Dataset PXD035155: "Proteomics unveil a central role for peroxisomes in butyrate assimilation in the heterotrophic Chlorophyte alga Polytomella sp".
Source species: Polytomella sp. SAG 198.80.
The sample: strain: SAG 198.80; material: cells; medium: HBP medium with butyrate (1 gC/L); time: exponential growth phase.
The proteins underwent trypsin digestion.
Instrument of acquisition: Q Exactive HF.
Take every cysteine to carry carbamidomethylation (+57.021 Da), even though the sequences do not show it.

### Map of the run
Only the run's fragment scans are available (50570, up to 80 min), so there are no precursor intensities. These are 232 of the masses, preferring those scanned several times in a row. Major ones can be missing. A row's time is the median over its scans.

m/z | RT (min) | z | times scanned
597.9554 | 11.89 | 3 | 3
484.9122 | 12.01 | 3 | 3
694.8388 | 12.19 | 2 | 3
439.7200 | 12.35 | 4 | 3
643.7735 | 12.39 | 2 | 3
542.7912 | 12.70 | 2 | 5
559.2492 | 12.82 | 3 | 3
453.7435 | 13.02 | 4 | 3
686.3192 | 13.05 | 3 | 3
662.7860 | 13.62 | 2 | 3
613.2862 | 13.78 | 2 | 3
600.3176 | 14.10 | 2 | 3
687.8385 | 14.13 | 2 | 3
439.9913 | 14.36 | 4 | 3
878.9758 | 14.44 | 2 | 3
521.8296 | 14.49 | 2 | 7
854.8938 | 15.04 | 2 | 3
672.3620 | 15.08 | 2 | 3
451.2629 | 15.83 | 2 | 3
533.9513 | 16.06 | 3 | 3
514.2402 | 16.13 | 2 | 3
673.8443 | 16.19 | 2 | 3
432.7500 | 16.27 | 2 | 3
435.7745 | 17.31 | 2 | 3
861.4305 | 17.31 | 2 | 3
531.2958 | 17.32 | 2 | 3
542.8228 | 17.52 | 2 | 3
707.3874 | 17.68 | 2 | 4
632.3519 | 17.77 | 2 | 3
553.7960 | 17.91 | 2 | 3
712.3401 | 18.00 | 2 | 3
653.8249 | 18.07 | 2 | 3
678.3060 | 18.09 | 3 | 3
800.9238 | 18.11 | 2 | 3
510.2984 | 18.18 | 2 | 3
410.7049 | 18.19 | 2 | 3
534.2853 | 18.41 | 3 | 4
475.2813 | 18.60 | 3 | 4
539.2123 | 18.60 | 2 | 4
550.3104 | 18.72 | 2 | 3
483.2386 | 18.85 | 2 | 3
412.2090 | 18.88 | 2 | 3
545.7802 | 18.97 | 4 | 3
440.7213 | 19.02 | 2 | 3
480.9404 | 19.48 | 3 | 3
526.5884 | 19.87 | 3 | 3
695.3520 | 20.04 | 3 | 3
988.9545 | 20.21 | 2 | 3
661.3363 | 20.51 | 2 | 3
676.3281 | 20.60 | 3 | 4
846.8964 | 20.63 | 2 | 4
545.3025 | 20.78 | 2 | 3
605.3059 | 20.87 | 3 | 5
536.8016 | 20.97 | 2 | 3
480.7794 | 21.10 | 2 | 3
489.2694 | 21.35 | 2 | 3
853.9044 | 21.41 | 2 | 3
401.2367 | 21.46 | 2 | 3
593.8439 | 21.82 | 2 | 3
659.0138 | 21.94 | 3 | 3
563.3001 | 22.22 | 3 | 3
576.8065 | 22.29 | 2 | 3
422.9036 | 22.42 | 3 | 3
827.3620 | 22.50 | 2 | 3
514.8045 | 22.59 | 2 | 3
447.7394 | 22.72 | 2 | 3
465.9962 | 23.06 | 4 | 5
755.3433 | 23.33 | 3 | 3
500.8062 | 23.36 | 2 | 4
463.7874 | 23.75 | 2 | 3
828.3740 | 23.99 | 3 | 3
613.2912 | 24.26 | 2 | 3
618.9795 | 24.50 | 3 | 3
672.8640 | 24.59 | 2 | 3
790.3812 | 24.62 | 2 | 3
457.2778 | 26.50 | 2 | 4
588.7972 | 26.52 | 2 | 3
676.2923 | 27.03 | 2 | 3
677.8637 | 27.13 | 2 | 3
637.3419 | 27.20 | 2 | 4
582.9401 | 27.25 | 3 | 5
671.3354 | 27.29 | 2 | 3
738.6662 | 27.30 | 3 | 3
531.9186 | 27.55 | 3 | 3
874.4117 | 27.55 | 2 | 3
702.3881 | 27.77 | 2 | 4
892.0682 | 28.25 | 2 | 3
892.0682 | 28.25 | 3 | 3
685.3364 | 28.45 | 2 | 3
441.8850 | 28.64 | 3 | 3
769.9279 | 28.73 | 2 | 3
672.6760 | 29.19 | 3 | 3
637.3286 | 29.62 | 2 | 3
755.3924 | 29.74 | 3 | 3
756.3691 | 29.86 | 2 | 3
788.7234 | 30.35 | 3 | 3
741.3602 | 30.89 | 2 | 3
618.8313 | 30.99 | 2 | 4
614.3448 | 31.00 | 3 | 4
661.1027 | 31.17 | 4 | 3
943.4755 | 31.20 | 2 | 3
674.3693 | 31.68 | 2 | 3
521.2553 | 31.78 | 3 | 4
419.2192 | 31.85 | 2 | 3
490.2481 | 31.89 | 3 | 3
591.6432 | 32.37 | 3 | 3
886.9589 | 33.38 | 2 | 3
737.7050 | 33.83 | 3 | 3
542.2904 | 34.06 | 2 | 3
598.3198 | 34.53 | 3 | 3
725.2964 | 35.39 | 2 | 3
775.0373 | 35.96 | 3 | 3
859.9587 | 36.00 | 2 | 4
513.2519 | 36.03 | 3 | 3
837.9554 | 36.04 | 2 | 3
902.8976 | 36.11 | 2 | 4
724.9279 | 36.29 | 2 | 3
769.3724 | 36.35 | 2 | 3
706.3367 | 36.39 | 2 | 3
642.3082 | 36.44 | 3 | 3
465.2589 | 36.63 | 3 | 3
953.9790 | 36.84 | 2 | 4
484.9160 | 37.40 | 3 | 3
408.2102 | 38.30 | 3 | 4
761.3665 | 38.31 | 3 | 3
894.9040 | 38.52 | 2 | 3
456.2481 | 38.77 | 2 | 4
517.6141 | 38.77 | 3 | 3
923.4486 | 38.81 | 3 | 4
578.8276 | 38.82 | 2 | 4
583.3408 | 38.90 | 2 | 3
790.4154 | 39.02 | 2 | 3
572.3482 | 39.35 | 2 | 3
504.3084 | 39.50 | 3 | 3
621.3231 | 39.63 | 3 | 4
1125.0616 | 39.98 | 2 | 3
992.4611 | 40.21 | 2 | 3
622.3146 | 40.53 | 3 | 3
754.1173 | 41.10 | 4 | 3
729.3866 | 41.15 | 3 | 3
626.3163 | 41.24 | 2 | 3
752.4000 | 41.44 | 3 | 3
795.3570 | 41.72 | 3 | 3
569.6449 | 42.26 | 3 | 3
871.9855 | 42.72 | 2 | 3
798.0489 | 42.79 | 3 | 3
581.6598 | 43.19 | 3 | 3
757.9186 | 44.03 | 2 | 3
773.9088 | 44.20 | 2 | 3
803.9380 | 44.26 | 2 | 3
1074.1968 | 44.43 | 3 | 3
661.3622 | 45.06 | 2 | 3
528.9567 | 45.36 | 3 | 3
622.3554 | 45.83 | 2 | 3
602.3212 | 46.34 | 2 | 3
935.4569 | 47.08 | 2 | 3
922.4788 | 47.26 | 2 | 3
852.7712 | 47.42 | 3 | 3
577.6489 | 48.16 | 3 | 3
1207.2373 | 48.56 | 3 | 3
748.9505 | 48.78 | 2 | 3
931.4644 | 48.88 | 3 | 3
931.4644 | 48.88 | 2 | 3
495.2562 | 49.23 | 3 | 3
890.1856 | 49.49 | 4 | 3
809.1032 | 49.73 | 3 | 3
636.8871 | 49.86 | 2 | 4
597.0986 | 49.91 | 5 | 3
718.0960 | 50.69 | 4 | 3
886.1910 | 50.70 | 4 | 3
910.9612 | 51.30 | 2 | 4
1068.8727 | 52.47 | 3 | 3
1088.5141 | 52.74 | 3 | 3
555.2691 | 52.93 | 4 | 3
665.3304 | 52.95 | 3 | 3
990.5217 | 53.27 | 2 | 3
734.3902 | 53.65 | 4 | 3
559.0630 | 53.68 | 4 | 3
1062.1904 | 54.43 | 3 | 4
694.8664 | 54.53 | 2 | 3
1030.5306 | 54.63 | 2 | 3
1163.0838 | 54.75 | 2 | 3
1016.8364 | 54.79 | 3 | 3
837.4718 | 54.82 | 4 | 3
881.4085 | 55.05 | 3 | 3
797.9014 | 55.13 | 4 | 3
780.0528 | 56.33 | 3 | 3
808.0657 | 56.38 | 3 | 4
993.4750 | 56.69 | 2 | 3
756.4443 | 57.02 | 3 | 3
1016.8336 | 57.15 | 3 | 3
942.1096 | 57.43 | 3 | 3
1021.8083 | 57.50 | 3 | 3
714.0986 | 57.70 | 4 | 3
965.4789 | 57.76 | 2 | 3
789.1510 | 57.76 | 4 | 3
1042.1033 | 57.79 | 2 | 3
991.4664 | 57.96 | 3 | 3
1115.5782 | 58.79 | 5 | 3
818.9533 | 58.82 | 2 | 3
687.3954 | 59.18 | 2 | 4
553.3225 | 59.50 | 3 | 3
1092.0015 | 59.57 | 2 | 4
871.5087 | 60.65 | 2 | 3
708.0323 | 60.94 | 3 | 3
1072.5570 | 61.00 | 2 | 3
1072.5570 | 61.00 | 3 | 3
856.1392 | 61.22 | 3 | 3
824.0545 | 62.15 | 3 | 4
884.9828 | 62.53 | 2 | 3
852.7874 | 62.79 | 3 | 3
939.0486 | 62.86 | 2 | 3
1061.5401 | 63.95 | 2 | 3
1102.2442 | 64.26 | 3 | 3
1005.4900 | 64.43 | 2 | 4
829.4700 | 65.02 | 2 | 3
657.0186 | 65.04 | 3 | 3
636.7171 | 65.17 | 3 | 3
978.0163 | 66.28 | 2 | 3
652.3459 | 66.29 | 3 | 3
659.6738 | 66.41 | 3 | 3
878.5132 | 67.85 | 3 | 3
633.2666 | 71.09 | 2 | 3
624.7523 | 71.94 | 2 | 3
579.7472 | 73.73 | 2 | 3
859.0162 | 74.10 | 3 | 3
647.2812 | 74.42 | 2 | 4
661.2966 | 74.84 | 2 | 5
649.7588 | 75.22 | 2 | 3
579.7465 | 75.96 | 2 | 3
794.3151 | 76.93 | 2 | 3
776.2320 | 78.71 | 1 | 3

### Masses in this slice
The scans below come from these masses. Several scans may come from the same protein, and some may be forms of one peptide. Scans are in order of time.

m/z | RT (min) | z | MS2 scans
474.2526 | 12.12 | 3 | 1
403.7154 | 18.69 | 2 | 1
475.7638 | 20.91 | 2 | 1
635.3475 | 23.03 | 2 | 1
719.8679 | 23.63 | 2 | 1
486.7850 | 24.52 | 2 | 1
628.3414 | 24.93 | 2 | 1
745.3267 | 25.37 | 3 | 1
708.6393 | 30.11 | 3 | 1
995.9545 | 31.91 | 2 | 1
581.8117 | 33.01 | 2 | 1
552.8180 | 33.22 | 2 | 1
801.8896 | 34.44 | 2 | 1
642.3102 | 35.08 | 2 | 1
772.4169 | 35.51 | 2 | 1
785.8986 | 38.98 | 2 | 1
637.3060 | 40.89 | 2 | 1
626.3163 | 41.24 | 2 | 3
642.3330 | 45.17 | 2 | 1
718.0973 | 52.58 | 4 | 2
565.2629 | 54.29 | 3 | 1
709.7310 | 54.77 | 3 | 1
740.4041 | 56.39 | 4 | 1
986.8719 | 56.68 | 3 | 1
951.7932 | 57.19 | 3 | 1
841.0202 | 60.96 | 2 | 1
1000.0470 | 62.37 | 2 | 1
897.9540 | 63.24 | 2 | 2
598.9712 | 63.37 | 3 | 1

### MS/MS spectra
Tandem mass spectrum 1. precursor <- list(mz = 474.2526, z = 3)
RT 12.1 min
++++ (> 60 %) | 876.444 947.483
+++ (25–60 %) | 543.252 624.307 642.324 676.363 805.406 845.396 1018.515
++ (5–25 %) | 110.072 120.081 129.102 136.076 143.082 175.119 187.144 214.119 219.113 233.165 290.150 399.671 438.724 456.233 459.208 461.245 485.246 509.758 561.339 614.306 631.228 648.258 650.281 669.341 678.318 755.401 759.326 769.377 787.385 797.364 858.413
Fragment ions:
120.081: Imm-F
129.102: y1-H2O
143.082: internal-AA
214.119: internal-AAA
219.113: internal-FA
233.165: a2
290.150: internal-FAA
438.724: y8(2+)
509.758: y10(2+)
561.339: y5
676.363: y6
787.385: y7-H2O
805.406: y7
876.444: y8
947.483: y9
1018.515: y10
Candidates, best first: {"IFAAAAAEDTANKK": "fairly confident, 90%"}
From: Pre-mRNA-processing factor 19 (PPAR00522_LOCUS7383, A0A7S0YHM9, Polytomella parva)

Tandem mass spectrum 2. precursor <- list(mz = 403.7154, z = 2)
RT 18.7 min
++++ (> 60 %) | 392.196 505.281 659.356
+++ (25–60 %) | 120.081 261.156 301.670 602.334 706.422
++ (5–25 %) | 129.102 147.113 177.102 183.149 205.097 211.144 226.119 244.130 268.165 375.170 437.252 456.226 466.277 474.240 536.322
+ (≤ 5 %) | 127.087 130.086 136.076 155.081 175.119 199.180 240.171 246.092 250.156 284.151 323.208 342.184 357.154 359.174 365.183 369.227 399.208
Fragment ions:
120.081: Imm-F
127.087: internal-GP-CO
129.102: y1-H2O
130.086: y1-NH3
147.113: y1
155.081: internal-GP
177.102: a2
183.149: internal-PL-CO
205.097: b2
211.144: internal-PL
244.130: y2-NH3
246.092: internal-MN
261.156: y2
268.165: internal-GPL
301.670: y5(2+)
342.184: internal-PLM
359.174: internal-LMN
375.170: y3-NH3
392.196: y3
399.208: internal-GPLM
456.226: internal-PLMN
505.281: y4
602.334: y5
659.356: y6
Candidates, best first: {"FGPLMNK": "confident, 99%"}
From: Enoyl-ACP reductase (PPAR00522_LOCUS22069, A0A7S0VLZ7, Polytomella parva)

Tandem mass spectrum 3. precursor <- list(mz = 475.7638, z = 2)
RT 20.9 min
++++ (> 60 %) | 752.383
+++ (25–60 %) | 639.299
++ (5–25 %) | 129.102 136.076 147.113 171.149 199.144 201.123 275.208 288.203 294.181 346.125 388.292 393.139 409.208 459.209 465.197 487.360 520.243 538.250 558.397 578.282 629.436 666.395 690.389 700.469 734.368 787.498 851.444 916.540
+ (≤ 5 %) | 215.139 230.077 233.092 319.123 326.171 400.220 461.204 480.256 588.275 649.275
Fragment ions:
129.102: y1-H2O
147.113: y1
171.149: a2
199.144: b2
215.139: internal-LT
294.181: y2
346.125: internal-TED
409.208: y3
459.209: internal-LTED
520.243: y4-H2O
538.250: y4
639.299: y5
734.368: y6-H2O
752.383: y6
851.444: y7
Candidates, best first: {"VVLTEDFK": "confident, 99%"}
From: Enoyl reductase (ER) domain-containing protein (PPAR00522_LOCUS15430, A0A7S0VAU5, Polytomella parva)

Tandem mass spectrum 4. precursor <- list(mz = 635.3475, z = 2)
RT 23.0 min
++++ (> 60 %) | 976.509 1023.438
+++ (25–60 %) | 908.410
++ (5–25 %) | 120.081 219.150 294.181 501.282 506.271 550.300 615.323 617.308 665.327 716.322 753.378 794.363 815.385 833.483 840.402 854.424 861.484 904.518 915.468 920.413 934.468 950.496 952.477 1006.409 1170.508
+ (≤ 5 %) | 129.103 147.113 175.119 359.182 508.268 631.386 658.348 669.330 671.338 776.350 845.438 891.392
Fragment ions:
120.081: Imm-F
129.103: y1-H2O
147.113: y1
294.181: y2
501.282: b4-NH3
631.386: b5
833.483: a7
861.484: b7
976.509: b8
Candidates, best first: {"YRVVLTEDFK": "fairly confident, 90%"}
From: Enoyl reductase (ER) domain-containing protein (PPAR00522_LOCUS15430, A0A7S0VAU5, Polytomella parva)

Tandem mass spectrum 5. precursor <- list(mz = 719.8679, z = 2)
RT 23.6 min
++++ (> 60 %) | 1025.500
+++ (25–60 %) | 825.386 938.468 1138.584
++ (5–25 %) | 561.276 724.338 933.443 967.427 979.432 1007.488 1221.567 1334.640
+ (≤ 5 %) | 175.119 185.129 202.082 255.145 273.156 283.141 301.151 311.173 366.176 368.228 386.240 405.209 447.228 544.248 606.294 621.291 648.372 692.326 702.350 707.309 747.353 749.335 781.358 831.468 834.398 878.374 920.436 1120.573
Fragment ions:
175.119: y1
202.082: b3
273.156: a4
283.141: b4-H2O
301.151: b4
447.228: y4
544.248: y5-NH3
561.276: y5
707.309: y6-NH3
724.338: y6
825.386: y7
938.468: y8
1007.488: y9-H2O
1025.500: y9
1120.573: y10-H2O
1138.584: y10
Candidates, best first: {"GGSVISLTYNASNR": "confident, 99%"}
From: Enoyl-ACP reductase (PPAR00522_LOCUS22069, A0A7S0VLZ7, Polytomella parva)

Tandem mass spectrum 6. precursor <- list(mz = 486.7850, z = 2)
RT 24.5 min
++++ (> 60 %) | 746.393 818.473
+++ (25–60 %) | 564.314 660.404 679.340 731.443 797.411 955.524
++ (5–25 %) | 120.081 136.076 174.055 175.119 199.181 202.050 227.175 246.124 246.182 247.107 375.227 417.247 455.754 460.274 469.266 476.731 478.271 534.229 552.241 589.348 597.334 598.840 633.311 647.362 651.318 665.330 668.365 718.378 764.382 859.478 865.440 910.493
Fragment ions:
199.181: a2
227.175: b2
375.227: y3
478.271: precursor-NH3(2+)
633.311: y5
746.393: y6
859.478: y7
Candidates, best first: {"LLLEEVEK": "fairly confident, 95%"}
From: N-acetyltransferase domain-containing protein (PPAR00522_LOCUS18053, A0A7S0VC10, Polytomella parva)

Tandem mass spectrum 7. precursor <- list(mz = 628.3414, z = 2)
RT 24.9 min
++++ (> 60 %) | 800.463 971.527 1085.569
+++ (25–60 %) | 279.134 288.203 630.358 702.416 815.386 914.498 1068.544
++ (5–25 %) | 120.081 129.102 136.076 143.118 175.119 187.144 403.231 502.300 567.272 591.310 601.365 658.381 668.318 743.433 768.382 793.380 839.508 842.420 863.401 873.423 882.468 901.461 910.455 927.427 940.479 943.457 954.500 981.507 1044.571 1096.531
Fragment ions:
143.118: a2
175.119: y1
288.203: y2
403.231: y3
630.358: y5
800.463: y7
914.498: y8
954.500: y9-NH3
971.527: y9
1068.544: y10-NH3
1085.569: y10
Candidates, best first: {"AVNGNGLNIDLR": "confident, 99%"}
From: Enoyl-ACP reductase (PPAR00522_LOCUS22069, A0A7S0VLZ7, Polytomella parva)

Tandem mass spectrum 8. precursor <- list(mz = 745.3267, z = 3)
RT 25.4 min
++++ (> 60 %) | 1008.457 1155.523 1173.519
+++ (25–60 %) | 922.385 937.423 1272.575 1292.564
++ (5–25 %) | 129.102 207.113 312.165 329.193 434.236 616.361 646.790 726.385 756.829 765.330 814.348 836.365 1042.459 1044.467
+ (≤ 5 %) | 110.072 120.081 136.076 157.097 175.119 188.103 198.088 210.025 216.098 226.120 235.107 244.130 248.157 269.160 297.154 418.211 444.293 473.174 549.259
Fragment ions:
110.072: Imm-H
120.081: Imm-F
129.102: a2
136.076: Imm-Y
157.097: b2
175.119: y1
207.113: internal-SF-CO
226.120: b3-H2O
235.107: internal-SF
244.130: b3
434.236: y4
473.174: internal-N[Deamidated]GYH
549.259: y5
646.790: y12(2+)
756.829: y14(2+)
765.330: y7
814.348: y15(2+)
836.365: y8
922.385: y17(2+)
937.423: y9
1008.457: y10
1155.523: y11
1292.564: y12
Candidates, best first: {"GVSFSEN[Deamidated]GYHFATASEDGTTR": "fairly confident, 90%"}
From: Pre-mRNA-processing factor 19 (PPAR00522_LOCUS7383, A0A7S0YHM9, Polytomella parva)

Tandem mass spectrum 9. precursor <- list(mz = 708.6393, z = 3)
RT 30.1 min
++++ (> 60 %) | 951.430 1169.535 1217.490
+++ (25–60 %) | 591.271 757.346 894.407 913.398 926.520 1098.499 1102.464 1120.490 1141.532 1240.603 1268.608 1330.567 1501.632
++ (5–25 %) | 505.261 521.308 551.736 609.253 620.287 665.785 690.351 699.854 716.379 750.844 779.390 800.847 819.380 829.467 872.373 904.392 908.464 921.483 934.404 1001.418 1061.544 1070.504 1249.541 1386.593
Fragment ions:
505.261: y5
551.736: y10(2+)
609.253: y11(2+)
620.287: y6
665.785: y12(2+)
750.844: y14(2+)
757.346: y7
872.373: y8
1001.418: y9
1102.464: y10
1217.490: y11
1330.567: y12
Candidates, best first: {"EMESFGLLDTEDHDGTAEK": "confident, 99%"}
From: Transmembrane protein 45B (PPAR00522_LOCUS6261, A0A7S0UV12, Polytomella parva)

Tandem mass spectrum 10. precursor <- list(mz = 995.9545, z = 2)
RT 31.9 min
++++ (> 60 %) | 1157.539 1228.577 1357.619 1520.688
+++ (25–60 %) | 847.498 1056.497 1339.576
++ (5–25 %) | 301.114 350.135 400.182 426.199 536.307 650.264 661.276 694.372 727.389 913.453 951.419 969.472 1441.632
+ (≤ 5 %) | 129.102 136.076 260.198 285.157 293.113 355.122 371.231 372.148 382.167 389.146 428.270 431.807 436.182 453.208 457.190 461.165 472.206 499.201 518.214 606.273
Fragment ions:
129.102: a2
136.076: Imm-Y
260.198: y2
285.157: b3
293.113: internal-YE
301.114: internal-GQD
350.135: internal-DAY
371.231: y3-H2O
372.148: internal-GQDA
382.167: b4-H2O
400.182: b4
453.208: b5-H2O
536.307: y4
606.273: y12-NH3(2+)
694.372: y6
969.472: y9
1056.497: y10
1157.539: y11
1228.577: y12
1357.619: y13
1520.688: y14
Candidates, best first: {"VGQDAYEATSGSMGTFELK": "confident, 99%"}
From: Anaphase-promoting complex subunit 4 WD40 domain-containing protein (PPAR00522_LOCUS18026, A0A7S0YLM4, Polytomella parva)

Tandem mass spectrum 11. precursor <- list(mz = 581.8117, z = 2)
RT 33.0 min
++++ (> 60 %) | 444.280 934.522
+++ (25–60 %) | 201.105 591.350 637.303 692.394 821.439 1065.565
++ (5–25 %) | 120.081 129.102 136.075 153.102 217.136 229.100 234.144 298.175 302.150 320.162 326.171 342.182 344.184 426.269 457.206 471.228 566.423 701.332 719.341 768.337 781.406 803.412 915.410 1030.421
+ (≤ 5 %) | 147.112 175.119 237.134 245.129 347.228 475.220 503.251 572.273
Fragment ions:
120.081: Imm-F
129.102: y1-H2O
147.112: y1
201.105: a2
217.136: internal-MI-CO
229.100: b2
234.144: y2
245.129: internal-MI
298.175: internal-PLS
342.182: b3
347.228: y3
426.269: y4-H2O
444.280: y4
471.228: b4
475.220: internal-MIET
572.273: b5
591.350: y5
692.394: y6
701.332: b6-H2O
719.341: b6
821.439: y7
934.522: y8
1065.565: y9
Candidates, best first: {"PMIETFPLSK": "confident, 99%"}
From: Enoyl reductase (ER) domain-containing protein (PPAR00522_LOCUS15430, A0A7S0VAU5, Polytomella parva)

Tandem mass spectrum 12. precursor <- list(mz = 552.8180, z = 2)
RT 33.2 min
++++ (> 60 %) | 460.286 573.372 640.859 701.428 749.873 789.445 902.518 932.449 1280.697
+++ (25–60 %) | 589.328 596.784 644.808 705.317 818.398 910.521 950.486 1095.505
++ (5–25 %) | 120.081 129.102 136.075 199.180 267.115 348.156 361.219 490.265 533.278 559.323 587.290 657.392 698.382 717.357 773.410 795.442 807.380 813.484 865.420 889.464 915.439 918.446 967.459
Fragment ions:
490.265: y4
589.328: y5
789.445: y7
902.518: y8
Candidates, best first: {"TTLSLVDLSR": "fairly confident, 90%"}
From: N-acetyltransferase domain-containing protein (PPAR00522_LOCUS18053, A0A7S0VC10, Polytomella parva)

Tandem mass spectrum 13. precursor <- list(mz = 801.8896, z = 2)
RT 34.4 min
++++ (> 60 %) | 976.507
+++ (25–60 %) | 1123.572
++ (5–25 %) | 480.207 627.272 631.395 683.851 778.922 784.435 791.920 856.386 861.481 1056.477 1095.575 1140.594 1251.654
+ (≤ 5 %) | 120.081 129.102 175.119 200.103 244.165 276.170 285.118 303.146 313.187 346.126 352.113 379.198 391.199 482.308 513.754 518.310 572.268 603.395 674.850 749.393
Relative to scan 4, the neutral mass is about 333.08 Da heavier. The peaks in common include scan 4's b5, b7 and b8. Shifted by that mass: scan 4's y1 to 480.207 (y3 here), y2 to 627.272 (y4 here).
Fragment ions:
120.081: Imm-F
276.170: internal-FK
303.146: b2-NH3
346.126: internal-TED
352.113: y2
391.199: internal-DFK
480.207: y3
518.310: b4
603.395: a5
627.272: y4
631.395: b5
674.850: b11-H2O(2+)
683.851: b11(2+)
861.481: b7
976.507: b8
1095.575: a9
1123.572: b9
Candidates, best first: {"YRVVLTEDFKDW[Dioxidation]": "fairly confident, 90%"}
From: Enoyl reductase (ER) domain-containing protein (PPAR00522_LOCUS15430, A0A7S0VAU5, Polytomella parva)

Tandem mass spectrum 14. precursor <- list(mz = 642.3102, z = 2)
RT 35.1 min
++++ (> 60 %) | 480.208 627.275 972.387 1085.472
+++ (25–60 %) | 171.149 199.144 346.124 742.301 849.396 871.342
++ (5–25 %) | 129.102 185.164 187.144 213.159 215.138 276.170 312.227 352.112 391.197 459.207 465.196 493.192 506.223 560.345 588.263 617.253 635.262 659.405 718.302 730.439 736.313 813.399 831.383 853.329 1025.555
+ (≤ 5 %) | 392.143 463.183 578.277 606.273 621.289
Relative to scan 13, this peptide measures about 319.16 Da lighter. Recurring here: that scan's y2, y3 and y4. Shifted by that mass: that scan's b5 to 312.227 (b3 here).
Fragment ions:
171.149: a2
185.164: internal-VL-CO
187.144: internal-LT-CO
199.144: b2
213.159: internal-VL
215.138: internal-LT
276.170: internal-FK
312.227: b3
346.124: internal-TED
352.112: y2
391.197: internal-DFK
392.143: internal-EDF
459.207: internal-LTED
463.183: y3-NH3
480.208: y3
493.192: internal-TEDF
506.223: internal-DFKD
627.275: y4
742.301: y5
853.329: y6-H2O
871.342: y6
972.387: y7
1085.472: y8
Candidates, best first: {"VVLTEDFKDW[Dioxidation]": "fairly confident, 85%"}
From: Enoyl reductase (ER) domain-containing protein (PPAR00522_LOCUS15430, A0A7S0VAU5, Polytomella parva)

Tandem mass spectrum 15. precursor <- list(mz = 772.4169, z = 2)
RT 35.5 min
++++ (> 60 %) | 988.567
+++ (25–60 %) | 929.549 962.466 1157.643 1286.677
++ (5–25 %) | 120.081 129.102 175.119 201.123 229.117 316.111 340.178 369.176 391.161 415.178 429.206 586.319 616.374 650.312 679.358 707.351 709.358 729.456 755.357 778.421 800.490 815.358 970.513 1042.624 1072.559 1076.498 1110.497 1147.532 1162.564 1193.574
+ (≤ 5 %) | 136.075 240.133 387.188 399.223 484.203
Fragment ions:
175.119: y1
240.133: b2-H2O
369.176: b3-H2O
387.188: b3
484.203: b4-H2O
616.374: y6
729.456: y7
800.490: y8
815.358: b7
929.549: y9
1042.624: y10
1157.643: y11
1286.677: y12
Candidates, best first: {"EKEDLEAITAIVGR": "confident, 99%"}
From: N-acetyltransferase domain-containing protein (PPAR00522_LOCUS18053, A0A7S0VC10, Polytomella parva)

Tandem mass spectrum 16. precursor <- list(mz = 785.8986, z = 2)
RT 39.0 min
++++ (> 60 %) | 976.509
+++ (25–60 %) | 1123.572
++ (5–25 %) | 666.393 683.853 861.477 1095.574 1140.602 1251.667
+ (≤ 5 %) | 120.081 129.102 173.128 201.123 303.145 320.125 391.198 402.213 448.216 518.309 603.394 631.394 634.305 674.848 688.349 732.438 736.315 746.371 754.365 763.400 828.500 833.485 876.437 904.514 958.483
Compared with scan 13, the neutral mass is about 31.98 Da lighter. Shared peaks include scan 13's b4, b5, b7, b8, b9 and b11(2+). Shifted by that mass: scan 13's y2 to 320.125, y3 to 448.216.
Fragment ions:
120.081: Imm-F
303.145: b2-NH3
320.125: y2
391.198: internal-DFK
402.213: b3-NH3
448.216: y3
518.309: b4
603.394: a5
631.394: b5
674.848: b11-H2O(2+)
683.853: b11(2+)
732.438: b6
833.485: a7
861.477: b7
958.483: b8-H2O
976.509: b8
1095.574: a9
1123.572: b9
1251.667: b10
Candidates, best first: {"YRVVLTEDFKDW": "confident, 99%"}
From: Enoyl reductase (ER) domain-containing protein (PPAR00522_LOCUS15430, A0A7S0VAU5, Polytomella parva)

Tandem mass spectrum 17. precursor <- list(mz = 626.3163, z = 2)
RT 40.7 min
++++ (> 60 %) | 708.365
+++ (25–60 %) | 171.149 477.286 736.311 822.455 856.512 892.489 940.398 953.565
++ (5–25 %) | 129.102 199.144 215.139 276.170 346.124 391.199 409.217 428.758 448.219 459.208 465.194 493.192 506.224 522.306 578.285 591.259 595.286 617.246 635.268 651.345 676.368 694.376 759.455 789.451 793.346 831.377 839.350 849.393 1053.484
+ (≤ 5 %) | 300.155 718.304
Against scan 14, this peptide measures about 31.99 Da lighter. Shared peaks include that scan's b2. Shifted by that mass: scan 14's y3 to 448.219, y4 to 595.286, y6 to 839.350, y7 to 940.398, y8 to 1053.484.
Fragment ions:
171.149: a2
199.144: b2
346.124: internal-TED
391.199: internal-DFK
448.219: y3
459.208: internal-LTED
493.192: internal-TEDF
506.224: internal-DFKD
595.286: y4
839.350: y6
940.398: y7
1053.484: y8
Candidates, best first: {"VVLTEDFKDW": "confident, 99%"}
From: Enoyl reductase (ER) domain-containing protein (PPAR00522_LOCUS15430, A0A7S0VAU5, Polytomella parva)

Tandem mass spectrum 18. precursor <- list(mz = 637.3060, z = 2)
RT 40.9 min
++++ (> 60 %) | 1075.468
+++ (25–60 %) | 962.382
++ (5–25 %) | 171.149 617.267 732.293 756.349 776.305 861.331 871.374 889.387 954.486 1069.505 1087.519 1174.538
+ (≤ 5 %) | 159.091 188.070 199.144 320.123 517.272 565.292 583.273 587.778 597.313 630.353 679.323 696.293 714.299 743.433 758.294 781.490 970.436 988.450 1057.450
Compared with scan 17, the neutral mass is about 21.98 Da heavier. Shared peaks include scan 17's b2. Moved by the same mass: that scan's y6 to 861.331, y7 to 962.382, y8 to 1075.468.
Fragment ions:
159.091: Imm-W
171.149: a2
199.144: b2
320.123: y2
587.778: y9(2+)
679.323: b6
732.293: y5
861.331: y6
954.486: b8
962.382: y7
1057.450: y8-H2O
1069.505: b9
1075.468: y8
1174.538: y9
Candidates, best first: {"VVLTEDFKDW and a sodium ion in place of a proton (+21.982 Da), position not fixed by the fragments": "fairly confident, 90%"}
From: Enoyl reductase (ER) domain-containing protein (PPAR00522_LOCUS15430, A0A7S0VAU5, Polytomella parva)

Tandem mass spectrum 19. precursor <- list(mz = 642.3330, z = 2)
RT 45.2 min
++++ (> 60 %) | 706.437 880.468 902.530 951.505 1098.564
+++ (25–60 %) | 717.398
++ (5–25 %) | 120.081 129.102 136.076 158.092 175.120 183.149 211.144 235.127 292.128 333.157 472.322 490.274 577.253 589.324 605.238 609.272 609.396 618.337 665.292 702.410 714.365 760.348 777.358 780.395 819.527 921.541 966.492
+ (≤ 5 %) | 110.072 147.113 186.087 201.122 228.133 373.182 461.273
Fragment ions:
120.081: Imm-F
136.076: Imm-Y
158.092: a2
175.120: y1
186.087: b2
228.133: internal-VQ
333.157: b3
490.274: y4
618.337: y5
717.398: y6
777.358: b7-NH3
880.468: y7
951.505: y8
1098.564: y9
Candidates, best first: {"NAFAYVQMLAR": "confident, 99%"}
From: Nrap protein domain-containing protein (PPAR00522_LOCUS18406, A0A7S0YT24, Polytomella parva)

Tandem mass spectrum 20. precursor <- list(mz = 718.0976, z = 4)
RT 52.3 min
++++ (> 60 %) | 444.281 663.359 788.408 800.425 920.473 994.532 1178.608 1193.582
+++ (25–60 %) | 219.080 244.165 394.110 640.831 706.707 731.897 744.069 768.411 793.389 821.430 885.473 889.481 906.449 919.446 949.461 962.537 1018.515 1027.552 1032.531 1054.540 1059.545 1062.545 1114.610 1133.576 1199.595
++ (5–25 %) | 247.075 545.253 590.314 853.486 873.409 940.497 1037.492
Fragment ions:
219.080: a2
247.075: b2
394.110: b3
444.281: y4
663.359: y18(3+)
731.897: y13(2+)
744.069: y20(3+)
800.425: y14(2+)
821.430: y7
853.486: y16-CH4SO(2+)
885.473: y16(2+)
962.537: y18-CH4SO(2+)
994.532: y18(2+)
1114.610: y10-CH4SO
1178.608: y10
Candidates, best first: {"DMM[Oxidation]DMLEFAGLHGVKPM[Oxidation]IETFPLSK": "leaning, 65%", "DMMDM[Oxidation]LEFAGLHGVKPM[Oxidation]IETFPLSK": "doubtful, 15%", "DM[Oxidation]MDMLEFAGLHGVKPM[Oxidation]IETFPLSK": "doubtful, 5%"}
The doubt is over which residue is modified.
From: Enoyl reductase (ER) domain-containing protein (PPAR00522_LOCUS15430, A0A7S0VAU5, Polytomella parva)

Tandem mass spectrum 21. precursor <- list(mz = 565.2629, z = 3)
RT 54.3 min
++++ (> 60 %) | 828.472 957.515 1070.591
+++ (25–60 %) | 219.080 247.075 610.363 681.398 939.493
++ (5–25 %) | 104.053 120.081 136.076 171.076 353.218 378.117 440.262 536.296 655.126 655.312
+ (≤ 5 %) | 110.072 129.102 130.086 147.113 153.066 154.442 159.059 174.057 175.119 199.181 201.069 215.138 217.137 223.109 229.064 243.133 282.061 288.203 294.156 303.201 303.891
Fragment ions:
104.053: Imm-M
110.072: Imm-H
120.081: Imm-F
129.102: y1-H2O
130.086: y1-NH3
147.113: y1
215.138: internal-LE-CO
219.080: a2
229.064: b2-H2O
243.133: internal-LE
247.075: b2
294.156: internal-HGV
303.201: y3
378.117: b3
440.262: y4
610.363: y6
681.398: y7
828.472: y8
939.493: y9-H2O
957.515: y9
1070.591: y10
Candidates, best first: {"DMMDMLEFAGLHGVK": "confident, 99%"}
From: Enoyl reductase (ER) domain-containing protein (PPAR00522_LOCUS15430, A0A7S0VAU5, Polytomella parva)

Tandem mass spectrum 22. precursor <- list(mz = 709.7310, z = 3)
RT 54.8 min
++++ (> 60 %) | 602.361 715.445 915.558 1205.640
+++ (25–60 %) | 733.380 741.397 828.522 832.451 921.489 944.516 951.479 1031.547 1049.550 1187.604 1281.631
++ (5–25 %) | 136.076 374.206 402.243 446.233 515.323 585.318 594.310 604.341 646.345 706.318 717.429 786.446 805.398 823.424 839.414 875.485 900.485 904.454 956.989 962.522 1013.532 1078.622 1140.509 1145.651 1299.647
Fragment ions:
136.076: Imm-Y
402.243: y3
515.323: y4
602.361: y5
604.341: b6
715.445: y6
717.429: b7
786.446: b8-H2O
828.522: y7
875.485: b9
915.558: y8
944.516: b10-H2O
962.522: b10
1031.547: b11-H2O
1049.550: b11
1078.622: y9
1281.631: b13-H2O
1299.647: b13
Candidates, best first: {"KGYLAALSASSYSLISLVQR": "confident, 99%"}
From: Enoyl-ACP reductase (PPAR00522_LOCUS22069, A0A7S0VLZ7, Polytomella parva)

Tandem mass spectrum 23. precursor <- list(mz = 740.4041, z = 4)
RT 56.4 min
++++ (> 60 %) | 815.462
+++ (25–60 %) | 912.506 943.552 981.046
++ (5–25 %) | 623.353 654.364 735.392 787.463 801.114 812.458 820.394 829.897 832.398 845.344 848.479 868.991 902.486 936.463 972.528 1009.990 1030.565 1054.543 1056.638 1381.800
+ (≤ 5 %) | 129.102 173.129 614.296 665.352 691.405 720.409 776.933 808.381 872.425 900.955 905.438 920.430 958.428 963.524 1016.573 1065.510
Fragment ions:
654.364: y18(3+)
691.405: y12(2+)
776.933: y14(2+)
801.114: y22(3+)
812.458: y15(2+)
815.462: y7
868.991: y16(2+)
912.506: y17(2+)
943.552: y8
972.528: y18-NH3(2+)
981.046: y18(2+)
1030.565: y19(2+)
1056.638: y9
1381.800: y12
Candidates, best first: {"ADSGNIDILVHSLANGPEVIKPLLETSR": "fairly confident, 90%"}
From: Enoyl-ACP reductase (PPAR00522_LOCUS22069, A0A7S0VLZ7, Polytomella parva)

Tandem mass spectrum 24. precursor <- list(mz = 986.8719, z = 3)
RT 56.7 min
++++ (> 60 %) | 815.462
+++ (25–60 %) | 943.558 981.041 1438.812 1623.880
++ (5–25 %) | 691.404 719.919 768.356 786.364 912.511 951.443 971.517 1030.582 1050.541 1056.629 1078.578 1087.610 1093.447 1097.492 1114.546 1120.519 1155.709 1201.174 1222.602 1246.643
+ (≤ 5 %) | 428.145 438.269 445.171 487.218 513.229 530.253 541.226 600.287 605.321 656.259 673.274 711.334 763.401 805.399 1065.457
Same neutral mass as scan 23, at another charge and at about the same time. Shared peaks include scan 23's y7, y8, y9, y12(2+), y17(2+), y18(2+) and y19(2+).
Fragment ions:
428.145: b5-NH3
445.171: b5
541.226: b6-NH3
605.321: y5
656.259: b7-NH3
673.274: b7
691.404: y12(2+)
719.919: y13(2+)
768.356: b8-H2O
786.364: b8
815.462: y7
912.511: y17(2+)
943.558: y8
981.041: y18(2+)
1030.582: y19(2+)
1056.629: y9
1155.709: y10
1201.174: y22(2+)
1222.602: b12
1438.812: y13
1623.880: y15
Candidates, best first: {"ADSGNIDILVHSLANGPEVIKPLLETSR": "confident, 99%"}
From: Enoyl-ACP reductase (PPAR00522_LOCUS22069, A0A7S0VLZ7, Polytomella parva)

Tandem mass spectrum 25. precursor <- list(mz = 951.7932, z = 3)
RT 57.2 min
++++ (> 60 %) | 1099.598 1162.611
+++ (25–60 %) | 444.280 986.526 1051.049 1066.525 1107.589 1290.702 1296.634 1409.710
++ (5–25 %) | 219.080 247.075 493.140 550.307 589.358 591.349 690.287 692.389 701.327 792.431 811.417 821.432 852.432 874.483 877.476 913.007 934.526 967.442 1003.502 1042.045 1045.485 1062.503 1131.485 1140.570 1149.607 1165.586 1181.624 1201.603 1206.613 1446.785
Relative to scan 11, this peptide measures about 1690.75 Da heavier. Recurring here: that scan's y4, y5, y6, y7 and y8.
Fragment ions:
219.080: a2
247.075: b2
444.280: y4
493.140: b4
591.349: y5
692.389: y6
792.431: y14(2+)
821.432: y7
877.476: y16(2+)
913.007: y17(2+)
934.526: y8
986.526: y18(2+)
1042.045: y19-H2O(2+)
1051.049: y19(2+)
1107.589: y20(2+)
1162.611: y10
1290.702: y11
1446.785: y13
Candidates, best first: {"DMMDM[Oxidation]LEFAGLHGVKPMIETFPLSK": "fairly confident, 90%", "DMM[Oxidation]DMLEFAGLHGVKPMIETFPLSK": "doubtful, 10%"}
The doubt is over which residue is modified.
From: Enoyl reductase (ER) domain-containing protein (PPAR00522_LOCUS15430, A0A7S0VAU5, Polytomella parva)

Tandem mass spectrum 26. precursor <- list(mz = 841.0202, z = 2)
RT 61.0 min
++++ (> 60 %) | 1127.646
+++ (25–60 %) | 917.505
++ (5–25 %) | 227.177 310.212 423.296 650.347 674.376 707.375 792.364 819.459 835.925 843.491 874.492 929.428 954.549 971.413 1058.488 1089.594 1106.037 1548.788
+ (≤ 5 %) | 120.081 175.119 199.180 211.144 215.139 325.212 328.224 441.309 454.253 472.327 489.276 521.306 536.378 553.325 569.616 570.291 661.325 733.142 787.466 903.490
Fragment ions:
199.180: a2
211.144: internal-IP
215.139: internal-LT
227.177: b2
310.212: internal-LLT-H2O
328.224: internal-LLT
423.296: b4-H2O
441.309: b4
521.306: internal-PLGPGV
536.378: b5-H2O
650.347: y6
707.375: y7
917.505: y9
1127.646: y11
Candidates, best first: {"LLLTIPLPLGPGVSYK": "fairly confident, 85%"}
From: Anaphase-promoting complex subunit 4 WD40 domain-containing protein (PPAR00522_LOCUS21298, A0A7S0VPH3, Polytomella parva)

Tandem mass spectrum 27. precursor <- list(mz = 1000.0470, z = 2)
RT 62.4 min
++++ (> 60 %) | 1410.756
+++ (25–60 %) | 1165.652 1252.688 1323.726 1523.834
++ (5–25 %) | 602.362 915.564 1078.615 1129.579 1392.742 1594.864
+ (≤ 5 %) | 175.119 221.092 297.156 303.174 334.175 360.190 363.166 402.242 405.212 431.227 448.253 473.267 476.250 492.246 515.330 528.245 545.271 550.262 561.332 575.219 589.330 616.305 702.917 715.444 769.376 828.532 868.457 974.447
Relative to scan 22, this peptide measures about 128.09 Da lighter. Shared peaks include scan 22's y3, y4, y5, y6, y7, y8 and y9. Moved by the same mass: scan 22's b6 to 476.250 (b5 here), b7 to 589.330 (b6 here).
Fragment ions:
175.119: y1
221.092: b2
303.174: y2
334.175: b3
402.242: y3
405.212: b4
448.253: a5
476.250: b5
515.330: y4
589.330: b6
602.362: y5
715.444: y6
828.532: y7
915.564: y8
1078.615: y9
1165.652: y10
1252.688: y11
1323.726: y12
1392.742: y13-H2O
1410.756: y13
1523.834: y14
1594.864: y15
Candidates, best first: {"GYLAALSASSYSLISLVQR": "confident, 99%"}
From: Enoyl-ACP reductase (PPAR00522_LOCUS22069, A0A7S0VLZ7, Polytomella parva)

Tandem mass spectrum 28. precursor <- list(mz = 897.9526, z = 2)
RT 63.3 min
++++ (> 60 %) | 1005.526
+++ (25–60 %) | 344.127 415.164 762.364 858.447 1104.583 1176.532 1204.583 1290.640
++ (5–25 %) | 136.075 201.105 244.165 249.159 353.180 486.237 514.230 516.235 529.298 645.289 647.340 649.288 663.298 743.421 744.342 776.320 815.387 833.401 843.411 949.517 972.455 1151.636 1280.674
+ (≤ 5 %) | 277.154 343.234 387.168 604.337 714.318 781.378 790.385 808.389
Fragment ions:
136.075: Imm-Y
244.165: y2
249.159: a2
277.154: b2
343.234: y3
344.127: internal-PMD
415.164: internal-PMDA
514.230: internal-PMDAV
529.298: y5
743.421: y7
790.385: b7
858.447: y8
1005.526: y9
1104.583: y10
1290.640: y12
Candidates, best first: {"IYPMDAVFDTLADVPK": "confident, 99%"}
From: Enoyl-ACP reductase (PPAR00522_LOCUS22069, A0A7S0VLZ7, Polytomella parva)

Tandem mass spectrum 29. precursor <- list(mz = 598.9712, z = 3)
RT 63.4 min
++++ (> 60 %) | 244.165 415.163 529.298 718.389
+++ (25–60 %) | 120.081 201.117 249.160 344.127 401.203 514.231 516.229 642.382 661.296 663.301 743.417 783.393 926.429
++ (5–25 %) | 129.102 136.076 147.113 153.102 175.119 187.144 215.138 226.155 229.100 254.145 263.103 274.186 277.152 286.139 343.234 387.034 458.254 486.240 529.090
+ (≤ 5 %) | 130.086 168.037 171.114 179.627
Same neutral mass as scan 28, in a different charge state and at about the same time. Recurring here: that scan's b2, y2, y3 and y5.
Fragment ions:
120.081: Imm-F
129.102: y1-H2O
130.086: y1-NH3
136.076: Imm-Y
147.113: y1
226.155: y2-H2O
244.165: y2
249.160: a2
277.152: b2
286.139: internal-DAV
343.234: y3
344.127: internal-PMD
401.203: internal-DTLA
415.163: internal-PMDA
514.231: internal-PMDAV
529.298: y5
642.382: y6
661.296: internal-PMDAVF
Candidates, best first: {"IYPMDAVFDTLADVPK": "confident, 99%"}
From: Enoyl-ACP reductase (PPAR00522_LOCUS22069, A0A7S0VLZ7, Polytomella parva)

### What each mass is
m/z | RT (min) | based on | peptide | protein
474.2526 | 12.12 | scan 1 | IFAAAAAEDTANKK | Pre-mRNA-processing factor 19 (A0A7S0YHM9)
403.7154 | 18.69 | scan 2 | FGPLMNK | Enoyl-ACP reductase (A0A7S0VLZ7)
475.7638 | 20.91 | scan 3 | VVLTEDFK | Enoyl reductase (ER) domain-containing protein (A0A7S0VAU5)
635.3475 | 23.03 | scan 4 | YRVVLTEDFK | Enoyl reductase (ER) domain-containing protein (A0A7S0VAU5)
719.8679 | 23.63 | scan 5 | GGSVISLTYNASNR | Enoyl-ACP reductase (A0A7S0VLZ7)
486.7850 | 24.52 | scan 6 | LLLEEVEK | N-acetyltransferase domain-containing protein (A0A7S0VC10)
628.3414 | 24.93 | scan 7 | AVNGNGLNIDLR | Enoyl-ACP reductase (A0A7S0VLZ7)
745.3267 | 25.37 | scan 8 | GVSFSEN[Deamidated]GYHFATASEDGTTR | Pre-mRNA-processing factor 19 (A0A7S0YHM9)
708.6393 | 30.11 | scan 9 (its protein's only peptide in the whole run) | EMESFGLLDTEDHDGTAEK | Transmembrane protein 45B (A0A7S0UV12) (rests on one peptide)
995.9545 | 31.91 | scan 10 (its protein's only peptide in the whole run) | VGQDAYEATSGSMGTFELK | Anaphase-promoting complex subunit 4 WD40 domain-containing protein (A0A7S0YLM4) (rests on one peptide)
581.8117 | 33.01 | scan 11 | PMIETFPLSK | Enoyl reductase (ER) domain-containing protein (A0A7S0VAU5)
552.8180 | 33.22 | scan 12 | TTLSLVDLSR | N-acetyltransferase domain-containing protein (A0A7S0VC10)
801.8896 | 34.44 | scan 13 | YRVVLTEDFKDW[Dioxidation] | Enoyl reductase (ER) domain-containing protein (A0A7S0VAU5)
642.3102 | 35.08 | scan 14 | VVLTEDFKDW[Dioxidation] | Enoyl reductase (ER) domain-containing protein (A0A7S0VAU5)
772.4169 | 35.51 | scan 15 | EKEDLEAITAIVGR | N-acetyltransferase domain-containing protein (A0A7S0VC10)
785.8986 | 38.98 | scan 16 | YRVVLTEDFKDW | Enoyl reductase (ER) domain-containing protein (A0A7S0VAU5)
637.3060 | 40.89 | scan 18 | VVLTEDFKDW and a sodium ion in place of a proton (+21.982 Da), position not fixed by the fragments | Enoyl reductase (ER) domain-containing protein (A0A7S0VAU5)
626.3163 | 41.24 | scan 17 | VVLTEDFKDW | Enoyl reductase (ER) domain-containing protein (A0A7S0VAU5)
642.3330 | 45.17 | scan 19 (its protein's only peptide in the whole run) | NAFAYVQMLAR | Nrap protein domain-containing protein (A0A7S0YT24) (rests on one peptide)
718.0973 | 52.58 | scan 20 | DMM[Oxidation]DMLEFAGLHGVKPM[Oxidation]IETFPLSK (site uncertain) | Enoyl reductase (ER) domain-containing protein (A0A7S0VAU5)
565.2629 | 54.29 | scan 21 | DMMDMLEFAGLHGVK | Enoyl reductase (ER) domain-containing protein (A0A7S0VAU5)
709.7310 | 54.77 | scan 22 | KGYLAALSASSYSLISLVQR | Enoyl-ACP reductase (A0A7S0VLZ7)
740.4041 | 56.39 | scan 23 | ADSGNIDILVHSLANGPEVIKPLLETSR | Enoyl-ACP reductase (A0A7S0VLZ7)
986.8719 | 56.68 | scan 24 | ADSGNIDILVHSLANGPEVIKPLLETSR | Enoyl-ACP reductase (A0A7S0VLZ7)
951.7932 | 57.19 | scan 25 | DMMDM[Oxidation]LEFAGLHGVKPMIETFPLSK (site uncertain) | Enoyl reductase (ER) domain-containing protein (A0A7S0VAU5)
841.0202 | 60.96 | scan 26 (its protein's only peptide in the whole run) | LLLTIPLPLGPGVSYK | Anaphase-promoting complex subunit 4 WD40 domain-containing protein (A0A7S0VPH3) (rests on one peptide)
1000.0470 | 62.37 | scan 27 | GYLAALSASSYSLISLVQR | Enoyl-ACP reductase (A0A7S0VLZ7)
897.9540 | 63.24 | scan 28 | IYPMDAVFDTLADVPK | Enoyl-ACP reductase (A0A7S0VLZ7)
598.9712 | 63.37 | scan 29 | IYPMDAVFDTLADVPK | Enoyl-ACP reductase (A0A7S0VLZ7)

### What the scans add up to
- Scans 1 and 8: 2 peptides of Pre-mRNA-processing factor 19 (PPAR00522_LOCUS7383, A0A7S0YHM9, Polytomella parva). These scans cover residues 398-418 and 503-516 of its 524 residues.
- Scans 2, 5, 7, 22, 23, 24, 27, 28 and 29: 7 peptides of Enoyl-ACP reductase (PPAR00522_LOCUS22069, A0A7S0VLZ7, Polytomella parva). These scans cover residues 74-85, 153-168 and 193-261 of its 380 residues.
- Scans 3, 4, 11, 13, 14, 16, 17, 18, 20, 21 and 25: 7 peptides of Enoyl reductase (ER) domain-containing protein (PPAR00522_LOCUS15430, A0A7S0VAU5, Polytomella parva). These scans cover residues 375-399 and 414-425 of its 425 residues.
- Scans 6, 12 and 15: 3 peptides of N-acetyltransferase domain-containing protein (PPAR00522_LOCUS18053, A0A7S0VC10, Polytomella parva). These scans cover residues 252-261, 389-402 and 466-473 of its 654 residues.